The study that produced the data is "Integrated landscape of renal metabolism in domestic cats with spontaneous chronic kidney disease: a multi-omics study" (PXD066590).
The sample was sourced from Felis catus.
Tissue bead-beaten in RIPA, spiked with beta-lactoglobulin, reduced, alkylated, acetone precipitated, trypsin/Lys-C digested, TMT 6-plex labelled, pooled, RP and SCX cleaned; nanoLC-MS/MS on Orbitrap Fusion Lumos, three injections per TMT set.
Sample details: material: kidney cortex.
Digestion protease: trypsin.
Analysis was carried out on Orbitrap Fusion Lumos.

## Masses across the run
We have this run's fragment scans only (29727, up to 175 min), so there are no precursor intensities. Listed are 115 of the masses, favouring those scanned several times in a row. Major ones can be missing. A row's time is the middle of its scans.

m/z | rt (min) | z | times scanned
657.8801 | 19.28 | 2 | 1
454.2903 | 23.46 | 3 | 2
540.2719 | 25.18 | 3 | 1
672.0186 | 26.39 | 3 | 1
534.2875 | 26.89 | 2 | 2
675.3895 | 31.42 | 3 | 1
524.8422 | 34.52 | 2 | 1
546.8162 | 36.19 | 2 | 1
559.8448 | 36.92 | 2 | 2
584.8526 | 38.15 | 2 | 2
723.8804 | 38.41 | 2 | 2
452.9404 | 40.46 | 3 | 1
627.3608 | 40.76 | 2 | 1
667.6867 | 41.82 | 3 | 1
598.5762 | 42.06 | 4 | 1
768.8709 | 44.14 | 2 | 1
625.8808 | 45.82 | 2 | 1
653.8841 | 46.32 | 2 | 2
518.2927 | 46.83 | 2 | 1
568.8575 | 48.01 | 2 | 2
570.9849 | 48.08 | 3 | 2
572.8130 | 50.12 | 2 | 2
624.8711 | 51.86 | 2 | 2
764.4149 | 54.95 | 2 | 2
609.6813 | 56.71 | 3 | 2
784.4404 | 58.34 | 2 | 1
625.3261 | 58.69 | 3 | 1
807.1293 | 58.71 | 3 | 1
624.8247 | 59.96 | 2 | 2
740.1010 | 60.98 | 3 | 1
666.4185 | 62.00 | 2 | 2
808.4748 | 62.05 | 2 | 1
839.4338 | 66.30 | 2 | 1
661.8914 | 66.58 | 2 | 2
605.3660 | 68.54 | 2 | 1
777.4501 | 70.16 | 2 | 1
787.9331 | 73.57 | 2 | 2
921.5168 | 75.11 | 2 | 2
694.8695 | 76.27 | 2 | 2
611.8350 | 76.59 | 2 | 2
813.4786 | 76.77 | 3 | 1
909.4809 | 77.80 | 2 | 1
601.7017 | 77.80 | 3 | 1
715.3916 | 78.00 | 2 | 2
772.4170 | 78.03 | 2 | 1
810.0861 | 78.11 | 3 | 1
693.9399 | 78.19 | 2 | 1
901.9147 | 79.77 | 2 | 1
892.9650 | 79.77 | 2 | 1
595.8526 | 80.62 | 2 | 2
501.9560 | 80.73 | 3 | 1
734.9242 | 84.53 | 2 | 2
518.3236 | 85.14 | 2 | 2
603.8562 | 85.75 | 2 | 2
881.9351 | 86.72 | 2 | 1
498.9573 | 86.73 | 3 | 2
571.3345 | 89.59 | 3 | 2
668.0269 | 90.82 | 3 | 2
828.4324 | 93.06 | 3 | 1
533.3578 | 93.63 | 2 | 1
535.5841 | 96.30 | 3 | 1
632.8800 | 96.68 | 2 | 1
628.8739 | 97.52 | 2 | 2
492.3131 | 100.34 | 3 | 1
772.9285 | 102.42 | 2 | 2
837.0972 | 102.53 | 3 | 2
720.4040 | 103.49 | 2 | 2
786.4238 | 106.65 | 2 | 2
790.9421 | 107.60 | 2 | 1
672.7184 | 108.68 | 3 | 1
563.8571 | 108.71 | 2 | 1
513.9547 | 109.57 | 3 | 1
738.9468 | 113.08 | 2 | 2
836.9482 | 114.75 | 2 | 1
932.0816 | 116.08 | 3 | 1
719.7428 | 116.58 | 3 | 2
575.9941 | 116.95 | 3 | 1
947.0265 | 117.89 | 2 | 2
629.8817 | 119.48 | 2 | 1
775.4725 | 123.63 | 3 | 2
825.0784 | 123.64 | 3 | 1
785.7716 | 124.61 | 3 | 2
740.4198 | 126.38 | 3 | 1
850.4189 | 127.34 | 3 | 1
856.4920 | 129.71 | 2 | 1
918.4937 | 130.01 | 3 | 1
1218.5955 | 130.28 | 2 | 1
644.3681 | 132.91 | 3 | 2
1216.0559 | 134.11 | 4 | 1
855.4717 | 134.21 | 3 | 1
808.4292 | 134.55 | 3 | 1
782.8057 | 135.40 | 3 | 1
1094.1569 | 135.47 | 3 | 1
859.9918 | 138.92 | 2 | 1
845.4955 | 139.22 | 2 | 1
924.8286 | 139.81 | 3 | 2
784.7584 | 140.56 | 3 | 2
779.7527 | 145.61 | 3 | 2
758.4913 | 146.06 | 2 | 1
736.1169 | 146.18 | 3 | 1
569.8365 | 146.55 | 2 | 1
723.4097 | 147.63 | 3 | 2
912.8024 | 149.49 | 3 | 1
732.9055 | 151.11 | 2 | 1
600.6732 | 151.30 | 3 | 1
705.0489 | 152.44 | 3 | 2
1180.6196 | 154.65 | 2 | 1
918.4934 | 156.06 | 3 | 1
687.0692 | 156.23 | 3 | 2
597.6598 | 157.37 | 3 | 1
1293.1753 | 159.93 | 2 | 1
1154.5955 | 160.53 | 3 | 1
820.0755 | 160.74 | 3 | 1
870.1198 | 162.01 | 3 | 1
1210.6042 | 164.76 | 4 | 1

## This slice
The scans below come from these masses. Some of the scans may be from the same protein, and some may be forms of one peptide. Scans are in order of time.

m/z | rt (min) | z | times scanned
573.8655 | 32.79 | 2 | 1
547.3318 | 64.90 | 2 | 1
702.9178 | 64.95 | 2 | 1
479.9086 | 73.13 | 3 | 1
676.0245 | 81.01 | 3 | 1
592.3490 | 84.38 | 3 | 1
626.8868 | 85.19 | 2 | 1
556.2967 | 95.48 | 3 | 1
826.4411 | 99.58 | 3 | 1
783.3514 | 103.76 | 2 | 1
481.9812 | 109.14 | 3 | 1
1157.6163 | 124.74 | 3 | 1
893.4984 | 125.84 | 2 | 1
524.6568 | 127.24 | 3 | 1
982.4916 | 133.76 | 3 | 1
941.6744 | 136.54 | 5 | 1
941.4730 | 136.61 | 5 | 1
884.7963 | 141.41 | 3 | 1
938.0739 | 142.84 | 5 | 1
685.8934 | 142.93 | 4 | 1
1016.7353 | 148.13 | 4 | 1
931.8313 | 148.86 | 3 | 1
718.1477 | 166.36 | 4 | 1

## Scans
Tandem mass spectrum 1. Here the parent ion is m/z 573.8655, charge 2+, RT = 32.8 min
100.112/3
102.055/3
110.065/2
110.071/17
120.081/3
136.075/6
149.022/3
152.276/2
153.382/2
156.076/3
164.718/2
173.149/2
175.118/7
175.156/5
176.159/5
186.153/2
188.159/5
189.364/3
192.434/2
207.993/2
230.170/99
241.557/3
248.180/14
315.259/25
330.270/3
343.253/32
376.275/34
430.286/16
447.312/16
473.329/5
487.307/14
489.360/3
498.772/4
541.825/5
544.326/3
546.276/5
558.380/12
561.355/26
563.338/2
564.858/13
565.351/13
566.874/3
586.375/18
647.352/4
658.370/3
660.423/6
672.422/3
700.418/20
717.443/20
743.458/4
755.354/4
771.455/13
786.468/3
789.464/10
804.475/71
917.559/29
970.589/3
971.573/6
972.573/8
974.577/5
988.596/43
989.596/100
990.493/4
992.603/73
Fragment assignments: 230.170 [tag ion], 315.259 [a1], 343.253 [b1], 376.275 [y1], 430.286 [b2], 447.312 [y2], 487.307 [b3], 544.326 [y3-NH3], 558.380 [a4], 561.355 [y3], 564.858 [precursor-H2O++], 565.351 [precursor-NH3++], 586.375 [b4], 660.423 [y4], 672.422 [a5], 700.418 [b5], 717.443 [y5], 743.458 [a6], 771.455 [b6], 786.468 [y6-H2O], 804.475 [y6]
Best match: [+229.1629]-ISGVNAK[+229.1629]
Est. probability: 99%

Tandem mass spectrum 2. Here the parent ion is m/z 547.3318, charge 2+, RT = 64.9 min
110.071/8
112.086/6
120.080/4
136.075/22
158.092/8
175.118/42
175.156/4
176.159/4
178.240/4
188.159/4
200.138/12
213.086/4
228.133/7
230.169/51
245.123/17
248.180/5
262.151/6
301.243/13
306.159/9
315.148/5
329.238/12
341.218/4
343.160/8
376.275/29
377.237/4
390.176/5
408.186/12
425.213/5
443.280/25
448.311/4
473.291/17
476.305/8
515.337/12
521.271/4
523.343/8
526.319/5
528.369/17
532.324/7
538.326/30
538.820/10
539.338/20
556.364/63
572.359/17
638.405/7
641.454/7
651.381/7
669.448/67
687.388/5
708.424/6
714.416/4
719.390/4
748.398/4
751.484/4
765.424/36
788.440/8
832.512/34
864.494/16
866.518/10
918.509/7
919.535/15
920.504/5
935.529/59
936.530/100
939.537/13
Fragment assignments: 112.086 [Imm-R-NH3], 136.075 [Imm-Y], 158.092 [y1-NH3], 175.118 [y1], 200.138 [internal NL-CO], 228.133 [internal NL], 230.169 [tag ion], 245.123 [y2-NH3], 262.151 [y2], 301.243 [a1], 329.238 [b1], 341.218 [internal NLI], 408.186 [y3-NH3], 425.213 [y3], 443.280 [b2], 521.271 [y4-NH3], 528.369 [a3], 538.326 [precursor-H2O++], 538.820 [precursor-NH3++], 539.338 [b3-NH3], 556.364 [b3], 641.454 [a4], 651.381 [y5], 669.448 [b4], 748.398 [y6-NH3], 765.424 [y6], 832.512 [b5], 919.535 [b6]
Best match: [+229.1629]-VNLIYSR
Est. probability: 99%

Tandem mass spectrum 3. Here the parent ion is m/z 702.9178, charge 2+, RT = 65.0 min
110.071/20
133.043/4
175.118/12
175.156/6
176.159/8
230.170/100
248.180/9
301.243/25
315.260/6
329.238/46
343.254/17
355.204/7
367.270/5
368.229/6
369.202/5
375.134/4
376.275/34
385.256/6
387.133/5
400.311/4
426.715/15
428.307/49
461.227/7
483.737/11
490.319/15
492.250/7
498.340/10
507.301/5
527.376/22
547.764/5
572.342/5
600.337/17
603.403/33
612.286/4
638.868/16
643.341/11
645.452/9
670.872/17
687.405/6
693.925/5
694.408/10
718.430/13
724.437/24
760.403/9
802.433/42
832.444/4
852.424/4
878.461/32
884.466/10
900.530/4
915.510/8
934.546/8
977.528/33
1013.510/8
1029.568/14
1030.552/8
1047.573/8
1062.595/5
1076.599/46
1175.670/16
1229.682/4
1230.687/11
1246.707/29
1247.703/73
Fragment assignments: 133.043 [Imm-C(cam)], 230.170 [tag ion], 301.243 [a1], 329.238 [b1], 375.134 [internal VC[+57.0215]D], 376.275 [y1], 400.311 [a2], 428.307 [b2], 490.319 [y2], 527.376 [b3], 603.403 [y3], 687.405 [b4], 694.408 [precursor-NH3++], 718.430 [y4], 802.433 [b5], 878.461 [y5], 915.510 [b6], 977.528 [y6], 1029.568 [b7], 1076.599 [y7]
Best match: [+229.1629]-VVVC[+57.0215]DINK[+229.1629]
Est. probability: 99%

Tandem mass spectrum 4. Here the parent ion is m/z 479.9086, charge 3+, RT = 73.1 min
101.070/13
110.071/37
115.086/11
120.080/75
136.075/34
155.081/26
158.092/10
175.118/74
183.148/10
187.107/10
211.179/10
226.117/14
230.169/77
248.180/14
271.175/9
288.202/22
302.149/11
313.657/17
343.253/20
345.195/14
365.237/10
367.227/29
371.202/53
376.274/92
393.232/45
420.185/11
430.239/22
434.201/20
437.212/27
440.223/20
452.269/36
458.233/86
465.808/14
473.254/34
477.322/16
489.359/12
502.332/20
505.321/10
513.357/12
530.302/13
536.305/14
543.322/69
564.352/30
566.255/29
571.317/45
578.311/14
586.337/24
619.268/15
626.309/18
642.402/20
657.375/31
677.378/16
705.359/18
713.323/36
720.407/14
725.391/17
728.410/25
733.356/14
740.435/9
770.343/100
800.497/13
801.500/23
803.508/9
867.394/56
Fragment assignments: 120.080 [b2-NH3++], 158.092 [y1-NH3], 175.118 [y1], 302.149 [internal PGF], 371.202 [b3], 420.185 [y3-NH3], 430.239 [a4], 434.201 [y7++], 437.212 [y3], 440.223 [b4-H2O], 458.233 [b4], 543.322 [a5], 566.255 [y4], 571.317 [b5], 713.323 [y5], 725.391 [b7], 770.343 [y6], 867.394 [y7]
Best match: RVDSIPGFEFDR
Est. probability: 99%

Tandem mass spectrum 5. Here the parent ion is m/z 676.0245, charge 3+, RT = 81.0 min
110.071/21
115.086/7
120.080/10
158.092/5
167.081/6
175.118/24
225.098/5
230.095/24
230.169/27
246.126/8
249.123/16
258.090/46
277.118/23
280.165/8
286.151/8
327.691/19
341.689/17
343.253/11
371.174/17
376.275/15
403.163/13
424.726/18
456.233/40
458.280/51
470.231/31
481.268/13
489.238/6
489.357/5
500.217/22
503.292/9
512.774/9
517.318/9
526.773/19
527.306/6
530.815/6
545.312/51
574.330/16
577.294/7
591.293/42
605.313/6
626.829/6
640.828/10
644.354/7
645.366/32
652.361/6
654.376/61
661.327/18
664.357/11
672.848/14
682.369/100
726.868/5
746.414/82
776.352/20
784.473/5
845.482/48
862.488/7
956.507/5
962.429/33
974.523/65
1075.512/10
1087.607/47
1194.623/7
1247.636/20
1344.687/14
Fragment assignments: 110.071 [Imm-H], 158.092 [y1-NH3], 175.118 [y1], 225.098 [internal SH], 230.095 [internal PC[+57.0215]-CO], 230.169 [tag ion], 258.090 [internal PC[+57.0215]], 286.151 [y2-NH3], 341.689 [b4++], 343.253 [b1], 371.174 [internal PC[+57.0215]L], 403.163 [internal C[+57.0215]LE], 458.280 [b2], 470.231 [b6++], 500.217 [internal PC[+57.0215]LE], 503.292 [y4], 517.318 [a3], 526.773 [b7++], 527.306 [b3-H2O], 545.312 [b3], 574.330 [y5], 591.293 [b8++], 640.828 [b9++], 645.366 [y6], 654.376 [a4], 664.357 [b4-H2O], 672.848 [y12++], 682.369 [b4], 726.868 [b11++], 746.414 [y7], 845.482 [y8], 956.507 [y9-H2O], 974.523 [y9], 1087.607 [y10], 1247.636 [y11], 1344.687 [y12]
Best match: [+229.1629]-LDSHPC[+57.0215]LEVTAASLQR
Est. probability: 99%

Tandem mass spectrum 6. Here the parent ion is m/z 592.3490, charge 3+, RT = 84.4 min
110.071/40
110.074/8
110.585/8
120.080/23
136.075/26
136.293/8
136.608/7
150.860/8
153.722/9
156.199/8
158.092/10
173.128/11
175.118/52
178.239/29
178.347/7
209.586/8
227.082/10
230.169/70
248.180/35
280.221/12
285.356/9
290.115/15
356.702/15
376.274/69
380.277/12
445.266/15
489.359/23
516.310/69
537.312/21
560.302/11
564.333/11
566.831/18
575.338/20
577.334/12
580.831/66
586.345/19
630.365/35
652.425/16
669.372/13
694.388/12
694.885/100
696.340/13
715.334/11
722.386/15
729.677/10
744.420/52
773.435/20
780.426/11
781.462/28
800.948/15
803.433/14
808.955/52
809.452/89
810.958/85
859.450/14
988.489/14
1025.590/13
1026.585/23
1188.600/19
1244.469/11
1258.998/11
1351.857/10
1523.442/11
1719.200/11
Fragment assignments: 158.092 [y1-NH3], 175.118 [y1], 230.169 [tag ion], 516.310 [y4], 580.831 [b6++], 586.345 [precursor-H2O+++], 630.365 [b7++], 694.885 [b8++], 744.420 [y6], 800.948 [b10++], 859.450 [y7], 988.489 [y8], 1188.600 [y10]
Best match: [+229.1629]-K[+229.1629]SLEDEVEVLR
Est. probability: 99%

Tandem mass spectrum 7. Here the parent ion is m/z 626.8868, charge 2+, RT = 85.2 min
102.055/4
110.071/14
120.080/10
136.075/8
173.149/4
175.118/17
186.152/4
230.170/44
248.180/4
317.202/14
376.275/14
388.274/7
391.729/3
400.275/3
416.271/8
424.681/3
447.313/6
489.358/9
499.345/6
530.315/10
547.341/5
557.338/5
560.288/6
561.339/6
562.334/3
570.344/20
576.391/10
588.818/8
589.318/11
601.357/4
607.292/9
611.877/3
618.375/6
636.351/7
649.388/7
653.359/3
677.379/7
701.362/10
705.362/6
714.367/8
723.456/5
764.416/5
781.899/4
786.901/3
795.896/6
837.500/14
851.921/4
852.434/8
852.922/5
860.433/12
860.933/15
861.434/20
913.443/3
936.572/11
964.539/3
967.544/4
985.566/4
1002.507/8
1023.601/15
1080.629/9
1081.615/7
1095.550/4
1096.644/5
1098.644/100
Fragment assignments: 120.080 [Imm-F], 230.170 [tag ion], 317.202 [b1], 388.274 [a2], 416.271 [b2], 489.358 [y2], 530.315 [b3], 561.339 [b6++], 576.391 [y3], 618.375 [precursor-NH3++], 649.388 [a4], 677.379 [b4], 723.456 [y4], 764.416 [b5], 837.500 [y5], 936.572 [y6]
Best match: [+229.1629]-SVNFSK[+229.1629]L
Est. probability: 99%

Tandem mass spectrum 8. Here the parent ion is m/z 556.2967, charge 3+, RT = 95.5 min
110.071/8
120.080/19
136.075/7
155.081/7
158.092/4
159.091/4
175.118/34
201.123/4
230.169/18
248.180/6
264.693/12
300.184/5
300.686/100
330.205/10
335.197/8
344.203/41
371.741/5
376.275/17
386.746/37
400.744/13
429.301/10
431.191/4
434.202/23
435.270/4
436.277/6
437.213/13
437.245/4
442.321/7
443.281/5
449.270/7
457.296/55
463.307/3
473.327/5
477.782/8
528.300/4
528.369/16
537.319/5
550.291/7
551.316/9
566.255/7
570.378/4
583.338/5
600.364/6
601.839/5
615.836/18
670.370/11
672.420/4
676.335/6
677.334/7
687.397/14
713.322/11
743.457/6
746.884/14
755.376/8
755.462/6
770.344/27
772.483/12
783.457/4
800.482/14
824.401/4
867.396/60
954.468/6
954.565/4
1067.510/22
Against scan 4, this peptide measures about 229.16 Da heavier. The peaks in common include scan 4's y1, y3, y4, y5, y6, y7 and y7++. Shifted by that mass: scan 4's b3 to 600.364, b4 to 687.397, b5 to 800.482.
Fragment assignments: 120.080 [Imm-F], 155.081 [internal PG], 158.092 [y1-NH3], 175.118 [y1], 201.123 [internal SI], 230.169 [tag ion], 300.686 [b3++], 335.197 [b4-H2O++], 344.203 [b4++], 400.744 [b5++], 431.191 [internal PGFE], 434.202 [y7++], 437.213 [y3], 449.270 [b6++], 477.782 [b7++], 550.291 [precursor-H2O+++], 551.316 [b8++], 566.255 [y4], 583.338 [b3-NH3], 600.364 [b3], 615.836 [b9++], 670.370 [b4-NH3], 687.397 [b4], 713.322 [y5], 746.884 [b11++], 770.344 [y6], 772.483 [a5], 783.457 [b5-NH3], 800.482 [b5], 867.396 [y7], 1067.510 [y9]
Best match: [+229.1629]-RVDSIPGFEFDR
Est. probability: 99%

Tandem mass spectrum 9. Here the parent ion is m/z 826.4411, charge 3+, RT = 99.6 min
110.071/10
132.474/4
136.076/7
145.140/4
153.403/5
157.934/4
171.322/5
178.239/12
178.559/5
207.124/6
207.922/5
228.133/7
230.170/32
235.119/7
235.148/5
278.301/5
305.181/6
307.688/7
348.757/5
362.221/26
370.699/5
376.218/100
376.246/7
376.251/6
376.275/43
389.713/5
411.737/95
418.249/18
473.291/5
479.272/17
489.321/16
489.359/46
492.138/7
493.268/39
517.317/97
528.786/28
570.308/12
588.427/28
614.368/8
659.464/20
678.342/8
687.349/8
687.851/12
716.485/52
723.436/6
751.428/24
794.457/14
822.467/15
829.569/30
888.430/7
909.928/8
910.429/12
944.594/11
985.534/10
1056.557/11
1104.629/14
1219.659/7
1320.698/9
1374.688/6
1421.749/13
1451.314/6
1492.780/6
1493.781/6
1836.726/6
Fragment assignments: 110.071 [Imm-H], 136.076 [Imm-Y], 207.124 [internal PH-CO], 228.133 [internal GAV], 230.170 [tag ion], 235.119 [internal PH], 376.218 [b5++], 376.275 [y1], 411.737 [b6++], 418.249 [b2], 489.321 [a3], 489.359 [y2], 492.138 [internal TDC[+57.0215]D], 493.268 [b7++], 517.317 [b3], 528.786 [b8++], 570.308 [b9-H2O++], 588.427 [y3], 614.368 [b4], 659.464 [y4], 678.342 [b11-H2O++], 687.349 [b11++], 687.851 [b11++ isotope], 716.485 [y5], 723.436 [a5], 751.428 [b5], 822.467 [b6], 829.569 [y6], 909.928 [b15++], 910.429 [b15++ isotope], 944.594 [y7], 985.534 [b7], 1056.557 [b8], 1104.629 [y8], 1219.659 [y9], 1320.698 [y10], 1421.749 [y11], 1492.780 [y12], 1493.781 [y12 isotope]
Best match: [+229.1629]-STVPHAYATTDC[+57.0215]DLGAVLK[+229.1629]
Est. probability: 99%

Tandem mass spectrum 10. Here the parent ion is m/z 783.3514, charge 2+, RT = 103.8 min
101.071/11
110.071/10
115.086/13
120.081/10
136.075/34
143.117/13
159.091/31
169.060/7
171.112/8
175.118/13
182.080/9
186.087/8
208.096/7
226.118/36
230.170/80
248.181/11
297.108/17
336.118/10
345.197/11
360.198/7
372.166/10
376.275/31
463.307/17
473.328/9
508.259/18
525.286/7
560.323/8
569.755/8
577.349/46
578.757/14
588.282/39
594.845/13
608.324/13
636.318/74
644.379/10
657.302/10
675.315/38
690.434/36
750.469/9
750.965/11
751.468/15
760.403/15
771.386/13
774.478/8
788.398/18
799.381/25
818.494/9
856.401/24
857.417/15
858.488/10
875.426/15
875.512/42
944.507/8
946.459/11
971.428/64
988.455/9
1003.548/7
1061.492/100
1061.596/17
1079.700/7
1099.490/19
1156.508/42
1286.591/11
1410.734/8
Fragment assignments: 101.071 [Imm-Q], 136.075 [Imm-Y], 182.080 [y1], 230.170 [tag ion], 297.108 [y2], 336.118 [internal YGD], 345.197 [b1], 508.259 [b2], 608.324 [a3], 636.318 [b3], 771.386 [a4], 799.381 [b4], 856.401 [b5], 971.428 [b6], 1099.490 [b7], 1156.508 [b8]
Best match: [+229.1629]-DYQYGDQGIDY
Est. probability: 99%
Probably co-isolated: [+229.1629]-GGEDSISADPQWGQLNSK[+229.1629], charge 3, m/z 783.07; its peaks: 376.275 [y1], 463.307 [y2], 577.349 [y3], 588.282 [b4], 675.315 [b5], 690.434 [y4], 788.398 [b6], 818.494 [y5], 875.426 [b7], 875.512 [y6], 946.459 [b8], 1061.492 [b9], 1061.596 [y7]

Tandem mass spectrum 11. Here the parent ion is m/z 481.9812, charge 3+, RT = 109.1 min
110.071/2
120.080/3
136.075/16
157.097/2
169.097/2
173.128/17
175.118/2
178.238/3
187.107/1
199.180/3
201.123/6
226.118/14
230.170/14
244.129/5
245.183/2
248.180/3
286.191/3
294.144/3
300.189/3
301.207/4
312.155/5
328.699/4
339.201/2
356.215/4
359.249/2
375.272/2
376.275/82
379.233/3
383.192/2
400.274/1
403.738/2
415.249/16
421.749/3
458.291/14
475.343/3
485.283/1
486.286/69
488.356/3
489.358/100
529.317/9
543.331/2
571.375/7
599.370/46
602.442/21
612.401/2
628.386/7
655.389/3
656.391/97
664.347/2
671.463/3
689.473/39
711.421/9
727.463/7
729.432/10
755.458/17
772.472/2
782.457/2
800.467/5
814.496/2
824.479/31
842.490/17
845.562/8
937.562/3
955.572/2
Fragment assignments: no assignments
Best match: no peptide assigned

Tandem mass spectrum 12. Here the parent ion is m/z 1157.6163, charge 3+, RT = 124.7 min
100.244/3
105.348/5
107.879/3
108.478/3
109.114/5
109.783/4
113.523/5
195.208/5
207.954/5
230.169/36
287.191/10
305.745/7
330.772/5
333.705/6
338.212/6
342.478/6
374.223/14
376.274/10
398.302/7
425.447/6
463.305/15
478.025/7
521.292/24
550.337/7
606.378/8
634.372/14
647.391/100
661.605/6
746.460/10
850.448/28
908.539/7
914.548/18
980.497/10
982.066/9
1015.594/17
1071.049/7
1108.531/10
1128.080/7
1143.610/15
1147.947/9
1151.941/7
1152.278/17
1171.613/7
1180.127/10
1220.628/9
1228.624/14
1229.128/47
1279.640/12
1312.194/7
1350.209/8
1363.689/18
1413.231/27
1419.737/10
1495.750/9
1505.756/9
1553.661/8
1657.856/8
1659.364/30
Fragment assignments: 230.169 [tag ion], 287.191 [b1], 374.223 [b2], 376.274 [y1], 463.305 [y2], 521.292 [b3], 550.337 [y3], 606.378 [a4], 634.372 [b4], 647.391 [y4], 746.460 [y5], 850.448 [b6], 914.548 [y7], 1015.594 [y8], 1071.049 [b18++], 1108.531 [b8], 1151.941 [precursor-NH3+++], 1152.278 [precursor-NH3+++ isotope], 1228.624 [b21++], 1495.750 [b27-H2O++]
Best match: [+229.1629]-GSFITDEEQSVSPRPAPLLSDTPAVPSSK[+229.1629]
Est. probability: 99%

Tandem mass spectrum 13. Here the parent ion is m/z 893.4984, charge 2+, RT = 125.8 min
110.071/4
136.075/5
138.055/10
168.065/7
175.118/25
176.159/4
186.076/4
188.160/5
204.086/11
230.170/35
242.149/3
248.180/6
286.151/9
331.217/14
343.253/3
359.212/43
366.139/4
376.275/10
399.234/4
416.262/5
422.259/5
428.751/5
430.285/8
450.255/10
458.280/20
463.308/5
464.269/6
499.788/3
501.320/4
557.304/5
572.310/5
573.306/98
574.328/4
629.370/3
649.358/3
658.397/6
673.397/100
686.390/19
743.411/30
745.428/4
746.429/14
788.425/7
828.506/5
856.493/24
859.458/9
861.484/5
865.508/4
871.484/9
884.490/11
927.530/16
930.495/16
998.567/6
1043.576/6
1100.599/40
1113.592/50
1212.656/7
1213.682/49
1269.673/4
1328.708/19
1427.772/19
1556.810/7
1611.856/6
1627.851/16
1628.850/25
Fragment assignments: 175.118 [y1], 230.170 [tag ion], 242.149 [internal LQ], 286.151 [y2-NH3], 331.217 [a1], 359.212 [b1], 399.234 [y3-NH3], 416.262 [y3], 430.285 [a2], 458.280 [b2], 557.304 [y5-NH3], 573.306 [b3], 574.328 [y5], 658.397 [a4], 673.397 [y6], 686.390 [b4], 743.411 [b5], 788.425 [y7], 856.493 [b6], 859.458 [y8], 884.490 [precursor-H2O++], 927.530 [b7], 930.495 [y9], 998.567 [b8], 1043.576 [y10], 1100.599 [y11], 1113.592 [b9], 1212.656 [b10], 1213.682 [y12], 1269.673 [b11], 1328.708 [y13], 1427.772 [y14], 1611.856 [b14]
Best match: [+229.1629]-EVDIGLAADVGTLQR
Est. probability: 99%

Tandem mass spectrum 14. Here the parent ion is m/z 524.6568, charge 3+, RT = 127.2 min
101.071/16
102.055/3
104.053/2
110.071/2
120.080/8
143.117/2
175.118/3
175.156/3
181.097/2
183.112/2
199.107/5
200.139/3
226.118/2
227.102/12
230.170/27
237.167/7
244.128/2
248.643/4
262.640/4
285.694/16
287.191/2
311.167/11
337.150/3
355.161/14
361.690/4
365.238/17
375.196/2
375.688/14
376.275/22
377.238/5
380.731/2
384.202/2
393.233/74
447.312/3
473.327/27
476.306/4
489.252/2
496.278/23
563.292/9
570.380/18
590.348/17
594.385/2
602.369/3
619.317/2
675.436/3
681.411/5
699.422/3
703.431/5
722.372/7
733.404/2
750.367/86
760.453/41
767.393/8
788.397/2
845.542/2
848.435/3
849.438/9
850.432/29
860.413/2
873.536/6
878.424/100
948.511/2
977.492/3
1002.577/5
Fragment assignments: 102.055 [Imm-E], 120.080 [Imm-F], 230.170 [tag ion], 237.167 [y2++], 285.694 [y3++], 376.275 [y1], 377.238 [b1], 473.327 [y2], 476.306 [b2], 570.380 [y3], 590.348 [b3], 675.436 [a4], 681.411 [y4-H2O], 699.422 [y4], 703.431 [b4], 760.453 [b5], 845.542 [a6], 873.536 [b6], 1002.577 [b7]
Best match: [+229.1629]-FVNLGIEPPK[+229.1629]
Est. probability: 99%

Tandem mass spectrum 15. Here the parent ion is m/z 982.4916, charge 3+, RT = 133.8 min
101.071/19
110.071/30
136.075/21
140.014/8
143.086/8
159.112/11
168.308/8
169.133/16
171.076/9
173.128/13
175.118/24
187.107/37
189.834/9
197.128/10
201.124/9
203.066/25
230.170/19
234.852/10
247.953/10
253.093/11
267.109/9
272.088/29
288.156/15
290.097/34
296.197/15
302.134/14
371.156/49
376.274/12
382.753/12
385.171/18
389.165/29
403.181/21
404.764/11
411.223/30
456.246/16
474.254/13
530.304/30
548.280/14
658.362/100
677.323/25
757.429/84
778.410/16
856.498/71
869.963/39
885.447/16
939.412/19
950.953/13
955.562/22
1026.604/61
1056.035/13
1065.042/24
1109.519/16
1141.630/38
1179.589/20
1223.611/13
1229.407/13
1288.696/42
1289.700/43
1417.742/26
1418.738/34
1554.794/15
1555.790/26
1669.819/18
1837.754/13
Fragment assignments: no assignments
Best match: no reliable match

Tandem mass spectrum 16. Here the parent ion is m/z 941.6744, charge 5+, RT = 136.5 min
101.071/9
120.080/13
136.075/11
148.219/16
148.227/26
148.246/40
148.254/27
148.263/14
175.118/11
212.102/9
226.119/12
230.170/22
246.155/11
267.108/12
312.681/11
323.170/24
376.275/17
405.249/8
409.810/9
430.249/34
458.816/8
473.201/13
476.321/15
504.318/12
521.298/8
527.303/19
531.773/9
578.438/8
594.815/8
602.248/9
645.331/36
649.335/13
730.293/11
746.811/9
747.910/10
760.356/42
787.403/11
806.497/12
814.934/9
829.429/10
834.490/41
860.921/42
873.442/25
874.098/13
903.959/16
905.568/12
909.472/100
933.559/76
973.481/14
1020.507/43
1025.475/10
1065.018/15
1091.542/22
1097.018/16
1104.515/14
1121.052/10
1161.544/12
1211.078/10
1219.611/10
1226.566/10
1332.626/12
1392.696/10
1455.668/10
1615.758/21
Fragment assignments: 101.071 [Imm-Q], 120.080 [Imm-F], 136.075 [Imm-Y], 175.118 [y1], 230.170 [tag ion], 246.155 [y2], 323.170 [y6++], 405.249 [internal PPPL], 430.249 [b2], 473.201 [internal PPYD], 504.318 [internal PPPLV], 527.303 [b3], 602.248 [internal PPYDE], 645.331 [y6], 760.356 [y7], 806.497 [a6], 834.490 [b6], 873.442 [y8], 905.568 [a7], 933.559 [b7], 1020.507 [y9], 1025.475 [y18++], 1091.542 [y10], 1219.611 [y11], 1392.696 [y36+++], 1455.668 [y23-NH3++]
Best match: [+229.1629]-EAPPPLVPPQPAASPPEEDK[+229.1629]M[+15.9949]PPYDEQTQAFIDAAQEAR via the M+2 peak
Est. probability: 85%
Other candidates: something unlisted, probability 15%

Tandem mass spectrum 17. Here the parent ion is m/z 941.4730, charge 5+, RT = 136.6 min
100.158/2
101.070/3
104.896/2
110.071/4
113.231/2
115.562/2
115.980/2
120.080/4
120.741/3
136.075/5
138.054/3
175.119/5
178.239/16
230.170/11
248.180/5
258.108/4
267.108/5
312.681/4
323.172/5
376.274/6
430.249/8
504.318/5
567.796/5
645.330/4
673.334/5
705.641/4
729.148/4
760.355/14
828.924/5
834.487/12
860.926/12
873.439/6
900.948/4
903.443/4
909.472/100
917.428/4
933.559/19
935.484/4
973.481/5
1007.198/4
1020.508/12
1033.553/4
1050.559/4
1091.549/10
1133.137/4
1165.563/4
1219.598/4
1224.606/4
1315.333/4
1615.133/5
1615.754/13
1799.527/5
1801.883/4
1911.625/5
Fragment assignments: 101.070 [Imm-Q], 120.080 [Imm-F], 136.075 [Imm-Y], 175.119 [y1], 230.170 [tag ion], 258.108 [internal DAA], 323.172 [y6++], 430.249 [b2], 504.318 [internal PPPLV], 645.330 [y6], 760.355 [y7], 834.487 [b6], 873.439 [y8], 933.559 [b7], 1020.508 [y9], 1091.549 [y10], 1219.598 [y11]
Best match: [+229.1629]-EAPPPLVPPQPAASPPEEDK[+229.1629]M[+15.9949]PPYDEQTQAFIDAAQEAR via the M+1 peak
Est. probability: 80%
Other candidates: something unlisted, probability 20%

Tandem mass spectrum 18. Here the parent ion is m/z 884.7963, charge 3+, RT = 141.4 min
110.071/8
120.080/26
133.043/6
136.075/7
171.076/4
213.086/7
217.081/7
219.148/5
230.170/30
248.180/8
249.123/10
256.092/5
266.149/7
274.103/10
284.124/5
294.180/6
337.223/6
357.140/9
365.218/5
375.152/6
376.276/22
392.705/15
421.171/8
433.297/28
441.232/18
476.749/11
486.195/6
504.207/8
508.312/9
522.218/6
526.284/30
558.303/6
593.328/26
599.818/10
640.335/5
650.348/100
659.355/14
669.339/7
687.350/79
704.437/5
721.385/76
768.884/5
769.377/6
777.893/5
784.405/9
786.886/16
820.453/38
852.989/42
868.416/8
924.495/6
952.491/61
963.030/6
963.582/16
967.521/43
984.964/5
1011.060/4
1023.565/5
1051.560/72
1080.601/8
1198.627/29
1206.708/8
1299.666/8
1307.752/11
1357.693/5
Fragment assignments: 120.080 [Imm-F], 133.043 [Imm-C(cam)], 217.081 [internal SE], 230.170 [tag ion], 249.123 [internal FT], 256.092 [internal TGD-H2O], 266.149 [internal PPA], 274.103 [internal TGD], 365.218 [internal PPAV], 375.152 [internal TGDT], 376.276 [y1], 421.171 [internal FTGD], 433.297 [y2], 558.303 [b4], 593.328 [y3], 640.335 [y10-NH3++], 650.348 [y4], 659.355 [a5], 669.339 [b5-H2O], 687.350 [b5], 721.385 [y5], 784.405 [b6], 820.453 [y6], 924.495 [a8], 952.491 [b8], 967.521 [y7], 1023.565 [a9], 1051.560 [b9], 1080.601 [y8], 1198.627 [b10], 1299.666 [b11]
Best match: [+229.1629]-PGSSEPPAVFTGDTLFVAGC[+57.0215]GK[+229.1629]
Est. probability: 99%

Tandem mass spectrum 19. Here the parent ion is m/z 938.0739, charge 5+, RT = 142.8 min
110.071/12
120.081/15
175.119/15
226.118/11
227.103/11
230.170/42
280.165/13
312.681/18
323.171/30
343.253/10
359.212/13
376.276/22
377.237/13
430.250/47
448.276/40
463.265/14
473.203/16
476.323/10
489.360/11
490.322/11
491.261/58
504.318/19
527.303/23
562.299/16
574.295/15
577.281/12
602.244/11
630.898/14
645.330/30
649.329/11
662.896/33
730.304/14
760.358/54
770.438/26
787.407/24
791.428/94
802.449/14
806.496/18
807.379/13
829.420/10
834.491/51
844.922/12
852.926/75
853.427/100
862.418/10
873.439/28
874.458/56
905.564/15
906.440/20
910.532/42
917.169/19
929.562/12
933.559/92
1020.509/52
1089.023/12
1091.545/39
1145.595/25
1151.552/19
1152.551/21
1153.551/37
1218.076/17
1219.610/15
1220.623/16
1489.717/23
Fragment assignments: 120.081 [Imm-F], 175.119 [y1], 230.170 [tag ion], 323.171 [y6++], 359.212 [b1], 430.250 [b2], 473.203 [internal PPYD], 491.261 [internal PPQPA], 504.318 [internal PPPLV], 527.303 [b3], 562.299 [internal PPQPAA], 574.295 [y5], 602.244 [internal PPYDE], 645.330 [y6], 730.304 [internal PPYDEQ], 760.358 [y7], 806.496 [a6], 834.491 [b6], 873.439 [y8], 905.564 [a7], 933.559 [b7], 1020.509 [y9], 1091.545 [y10], 1219.610 [y11], 1220.623 [y11 isotope]
Best match: [+229.1629]-EAPPPLVPPQPAASPPEEDK[+229.1629]MPPYDEQTQAFIDAAQEAR
Est. probability: 90%

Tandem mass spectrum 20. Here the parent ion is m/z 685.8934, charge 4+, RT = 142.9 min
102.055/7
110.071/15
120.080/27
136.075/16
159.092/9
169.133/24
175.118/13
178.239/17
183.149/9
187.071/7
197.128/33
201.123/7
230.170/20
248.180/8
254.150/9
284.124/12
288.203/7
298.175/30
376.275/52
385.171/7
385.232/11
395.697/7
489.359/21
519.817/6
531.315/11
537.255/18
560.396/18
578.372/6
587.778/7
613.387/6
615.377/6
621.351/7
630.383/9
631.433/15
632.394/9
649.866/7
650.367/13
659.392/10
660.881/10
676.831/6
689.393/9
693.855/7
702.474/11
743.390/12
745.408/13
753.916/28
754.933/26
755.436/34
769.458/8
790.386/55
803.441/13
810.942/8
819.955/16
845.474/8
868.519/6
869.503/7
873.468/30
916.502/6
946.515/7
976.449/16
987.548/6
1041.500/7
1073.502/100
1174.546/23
Fragment assignments: 102.055 [Imm-E], 110.071 [Imm-H], 120.080 [Imm-F], 230.170 [tag ion], 376.275 [y1], 385.232 [b5++], 489.359 [y2], 519.817 [b8++], 560.396 [y3], 631.433 [y4], 632.394 [b4], 660.881 [b11++], 689.393 [b12++], 702.474 [y5], 745.408 [b13-NH3++], 753.916 [b13++], 769.458 [b5], 803.441 [b14++], 868.519 [b6], 946.515 [b17++]
Best match: [+229.1629]-VVGFHVLGPNAGEVTQGFAAALK[+229.1629]
Est. probability: 99%

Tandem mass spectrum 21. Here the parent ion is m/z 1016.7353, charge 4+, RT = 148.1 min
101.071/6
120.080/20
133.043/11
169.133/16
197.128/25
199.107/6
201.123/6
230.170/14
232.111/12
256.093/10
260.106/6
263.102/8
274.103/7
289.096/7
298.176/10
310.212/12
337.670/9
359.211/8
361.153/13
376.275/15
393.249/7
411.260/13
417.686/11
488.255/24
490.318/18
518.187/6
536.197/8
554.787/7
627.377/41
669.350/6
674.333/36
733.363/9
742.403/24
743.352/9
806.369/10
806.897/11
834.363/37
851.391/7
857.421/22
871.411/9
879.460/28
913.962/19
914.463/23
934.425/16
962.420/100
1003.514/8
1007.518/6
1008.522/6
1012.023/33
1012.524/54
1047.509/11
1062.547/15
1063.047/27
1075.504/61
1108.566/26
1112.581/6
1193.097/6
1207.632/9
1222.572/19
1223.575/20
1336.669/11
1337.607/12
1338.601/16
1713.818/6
Fragment assignments: 101.071 [Imm-Q], 120.080 [Imm-F], 133.043 [Imm-C(cam)], 169.133 [internal PV-CO], 197.128 [internal PV], 199.107 [internal TP], 201.123 [internal VT], 230.170 [tag ion], 232.111 [internal C[+57.0215]V-CO], 256.093 [internal DGT-H2O], 260.106 [internal C[+57.0215]V], 263.102 [internal FD], 274.103 [internal DGT], 289.096 [internal C[+57.0215]Q], 298.176 [internal VTP], 310.212 [internal PVL], 359.211 [b1], 361.153 [internal C[+57.0215]VT], 376.275 [y1], 411.260 [internal TPVL], 488.255 [b2], 490.318 [y2], 554.787 [y7++], 627.377 [y3], 674.333 [b3], 733.363 [y10++], 742.403 [y4], 806.369 [a4], 806.897 [y11++], 834.363 [b4], 857.421 [y12++], 879.460 [y5], 913.962 [y13++], 914.463 [y13++ isotope], 934.425 [a5], 962.420 [b5], 1003.514 [y15-NH3++], 1007.518 [y6], 1008.522 [y6 isotope], 1012.023 [y15++], 1012.524 [y15++ isotope], 1047.509 [a6], 1062.547 [y16++], 1063.047 [y16++ isotope], 1075.504 [b6], 1108.566 [y7], 1207.632 [y8], 1222.572 [b7], 1223.575 [b7 isotope], 1336.669 [y9], 1337.607 [b8], 1338.601 [b8 isotope]
Best match: [+229.1629]-EEWC[+57.0215]QIFDGTDAC[+57.0215]VTPVLTFEEVTQHDHNK[+229.1629]
Est. probability: 99%

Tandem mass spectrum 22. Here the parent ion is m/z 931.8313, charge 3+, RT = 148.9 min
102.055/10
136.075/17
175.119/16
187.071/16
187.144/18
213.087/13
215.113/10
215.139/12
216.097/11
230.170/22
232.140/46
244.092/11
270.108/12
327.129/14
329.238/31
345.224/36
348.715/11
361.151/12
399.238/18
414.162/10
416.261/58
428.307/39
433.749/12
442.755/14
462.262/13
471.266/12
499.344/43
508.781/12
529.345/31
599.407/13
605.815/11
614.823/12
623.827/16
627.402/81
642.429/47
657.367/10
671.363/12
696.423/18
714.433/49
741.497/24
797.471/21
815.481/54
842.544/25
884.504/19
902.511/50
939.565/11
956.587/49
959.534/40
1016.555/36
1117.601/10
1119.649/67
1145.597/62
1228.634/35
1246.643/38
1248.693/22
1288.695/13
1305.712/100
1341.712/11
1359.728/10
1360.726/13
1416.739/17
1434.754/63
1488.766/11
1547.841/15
Fragment assignments: 102.055 [Imm-E], 136.075 [Imm-Y], 175.119 [y1], 187.071 [internal GE], 187.144 [internal TI-CO], 215.113 [y2-NH3], 215.139 [internal TI], 216.097 [internal QS], 230.170 [tag ion], 232.140 [y2], 244.092 [internal GGE], 329.238 [b1], 345.224 [y3], 399.238 [y4-NH3], 416.261 [y4], 428.307 [b2], 499.344 [b3], 529.345 [y5], 599.407 [a4], 627.402 [b4], 642.429 [y6], 696.423 [b5-H2O], 714.433 [b5], 741.497 [y7], 797.471 [b6-H2O], 815.481 [b6], 842.544 [y8], 884.504 [b7-H2O], 902.511 [b7], 939.565 [y9-NH3], 956.587 [y9], 959.534 [b8], 1016.555 [b9], 1117.601 [a10], 1119.649 [y10], 1145.597 [b10], 1228.634 [b11-H2O], 1246.643 [b11], 1248.693 [y11], 1288.695 [y12-NH3], 1305.712 [y12], 1341.712 [b12-H2O], 1359.728 [b12], 1360.726 [b12 isotope], 1416.739 [y13-H2O], 1434.754 [y13], 1488.766 [b13], 1547.841 [y14]
Best match: [+229.1629]-VVAQSTSGGETIEGEYNTVLLAIGR
Est. probability: 99%

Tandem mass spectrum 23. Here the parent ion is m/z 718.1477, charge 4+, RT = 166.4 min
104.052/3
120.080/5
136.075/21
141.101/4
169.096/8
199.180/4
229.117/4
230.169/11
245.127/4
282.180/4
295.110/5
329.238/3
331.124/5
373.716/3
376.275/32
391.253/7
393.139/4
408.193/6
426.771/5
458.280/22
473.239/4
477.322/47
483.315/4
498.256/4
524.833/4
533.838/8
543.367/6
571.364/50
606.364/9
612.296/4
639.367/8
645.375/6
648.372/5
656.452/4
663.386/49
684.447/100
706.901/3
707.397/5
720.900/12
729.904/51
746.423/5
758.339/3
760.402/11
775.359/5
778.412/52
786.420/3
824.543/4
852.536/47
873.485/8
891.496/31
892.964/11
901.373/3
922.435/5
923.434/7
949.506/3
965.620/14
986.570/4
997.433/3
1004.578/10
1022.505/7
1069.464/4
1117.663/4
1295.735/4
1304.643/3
Fragment assignments: 104.052 [Imm-M], 136.075 [Imm-Y], 141.101 [internal PA-CO], 169.096 [internal PA], 229.117 [internal ID], 230.169 [tag ion], 282.180 [internal LPA], 295.110 [internal YM], 329.238 [b1], 331.124 [internal TDN], 376.275 [y1], 393.139 [internal DNY], 408.193 [internal MYL], 458.280 [b2], 477.322 [y2], 498.256 [internal PALTD], 543.367 [a3], 571.364 [b3], 606.364 [y3], 612.296 [internal PALTDN], 645.375 [y4-H2O], 656.452 [a4], 663.386 [y4], 684.447 [b4], 760.402 [y5-H2O], 778.412 [y5], 824.543 [a6], 852.536 [b6], 873.485 [y6-H2O], 891.496 [y6], 965.620 [b7], 986.570 [y7-H2O], 1004.578 [y7], 1117.663 [y8], 1295.735 [b10]
Best match: [+229.1629]-VELLPALTDNYMYLIIDGETK[+229.1629]
Est. probability: 99%

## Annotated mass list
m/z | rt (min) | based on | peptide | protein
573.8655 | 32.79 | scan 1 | [+229.1629]-ISGVNAK[+229.1629] | EHD4
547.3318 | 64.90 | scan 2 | [+229.1629]-VNLIYSR | ECH1
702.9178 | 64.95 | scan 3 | [+229.1629]-VVVC[+57.0215]DINK[+229.1629] | COQ5
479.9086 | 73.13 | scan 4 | RVDSIPGFEFDR | RNPEP
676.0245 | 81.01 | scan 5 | [+229.1629]-LDSHPC[+57.0215]LEVTAASLQR | RNPEP
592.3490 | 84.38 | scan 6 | [+229.1629]-K[+229.1629]SLEDEVEVLR | PRKCSH
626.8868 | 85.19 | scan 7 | [+229.1629]-SVNFSK[+229.1629]L | ECH1
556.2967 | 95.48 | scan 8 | [+229.1629]-RVDSIPGFEFDR | RNPEP
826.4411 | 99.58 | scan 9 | [+229.1629]-STVPHAYATTDC[+57.0215]DLGAVLK[+229.1629] | PDHX
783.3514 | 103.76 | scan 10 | [+229.1629]-DYQYGDQGIDY | CNN3
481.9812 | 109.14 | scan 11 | unknown | -
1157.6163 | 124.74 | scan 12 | [+229.1629]-GSFITDEEQSVSPRPAPLLSDTPAVPSSK[+229.1629] | SLC45A2
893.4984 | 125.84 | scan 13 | [+229.1629]-EVDIGLAADVGTLQR | ECH1
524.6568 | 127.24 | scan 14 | [+229.1629]-FVNLGIEPPK[+229.1629] | PSMC2
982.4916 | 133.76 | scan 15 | unknown | -
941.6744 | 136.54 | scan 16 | [+229.1629]-EAPPPLVPPQPAASPPEEDK[+229.1629]M[+15.9949]PPYDEQTQAFIDAAQEAR via the M+2 peak | PRKCSH
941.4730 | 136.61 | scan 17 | [+229.1629]-EAPPPLVPPQPAASPPEEDK[+229.1629]M[+15.9949]PPYDEQTQAFIDAAQEAR via the M+1 peak (uncertain) | PRKCSH, if the peptide is right
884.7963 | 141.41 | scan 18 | [+229.1629]-PGSSEPPAVFTGDTLFVAGC[+57.0215]GK[+229.1629] | IGFALS
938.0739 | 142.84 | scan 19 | [+229.1629]-EAPPPLVPPQPAASPPEEDK[+229.1629]MPPYDEQTQAFIDAAQEAR | PRKCSH
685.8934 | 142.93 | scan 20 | [+229.1629]-VVGFHVLGPNAGEVTQGFAAALK[+229.1629] | TXNRD1
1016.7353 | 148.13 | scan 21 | [+229.1629]-EEWC[+57.0215]QIFDGTDAC[+57.0215]VTPVLTFEEVTQHDHNK[+229.1629] | SLC45A2
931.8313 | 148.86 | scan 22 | [+229.1629]-VVAQSTSGGETIEGEYNTVLLAIGR | TXNRD1
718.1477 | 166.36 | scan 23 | [+229.1629]-VELLPALTDNYMYLIIDGETK[+229.1629] | IGFALS

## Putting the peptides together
- Scans 2, 7 and 13: 3 peptides of Enoyl-CoA hydratase 1 (ECH1, A0ABI8AAK7). These scans cover residues 189-203, 269-275 and 314-320 of its 320 residues.
- Scans 4, 5 and 8: 2 peptides of Peptidase M1 leukotriene A4 hydrolase/aminopeptidase C-terminal domain-containing protein (RNPEP, A0ABI7YND1). These scans cover residues 80-95 and 470-481 of its 650 residues.
- Scans 6, 16 and 19: 2 peptides of Glucosidase 2 subunit beta (PRKCSH, A0ABI7ZR54). These scans cover residues 166-176 and 370-408 of its 562 residues. Scan 17 may belong here too.
- Scans 12 and 21: 2 peptides of Alpha-methylacyl-CoA racemase (SLC45A2, A0ABI7Y157). These scans cover residues 281-310 and 313-341 of its 362 residues.
- Scans 18 and 23: 2 peptides of Hydroxyacylglutathione hydrolase, mitochondrial (IGFALS, A0ABI7WDT4). These scans cover residues 52-72 and 171-192 of its 524 residues.
- Scans 20 and 22: 2 peptides of Thioredoxin reductase 1, cytoplasmic (TXNRD1, A0ABI7XWG7). These scans cover residues 434-458 and 600-622 of its 662 residues.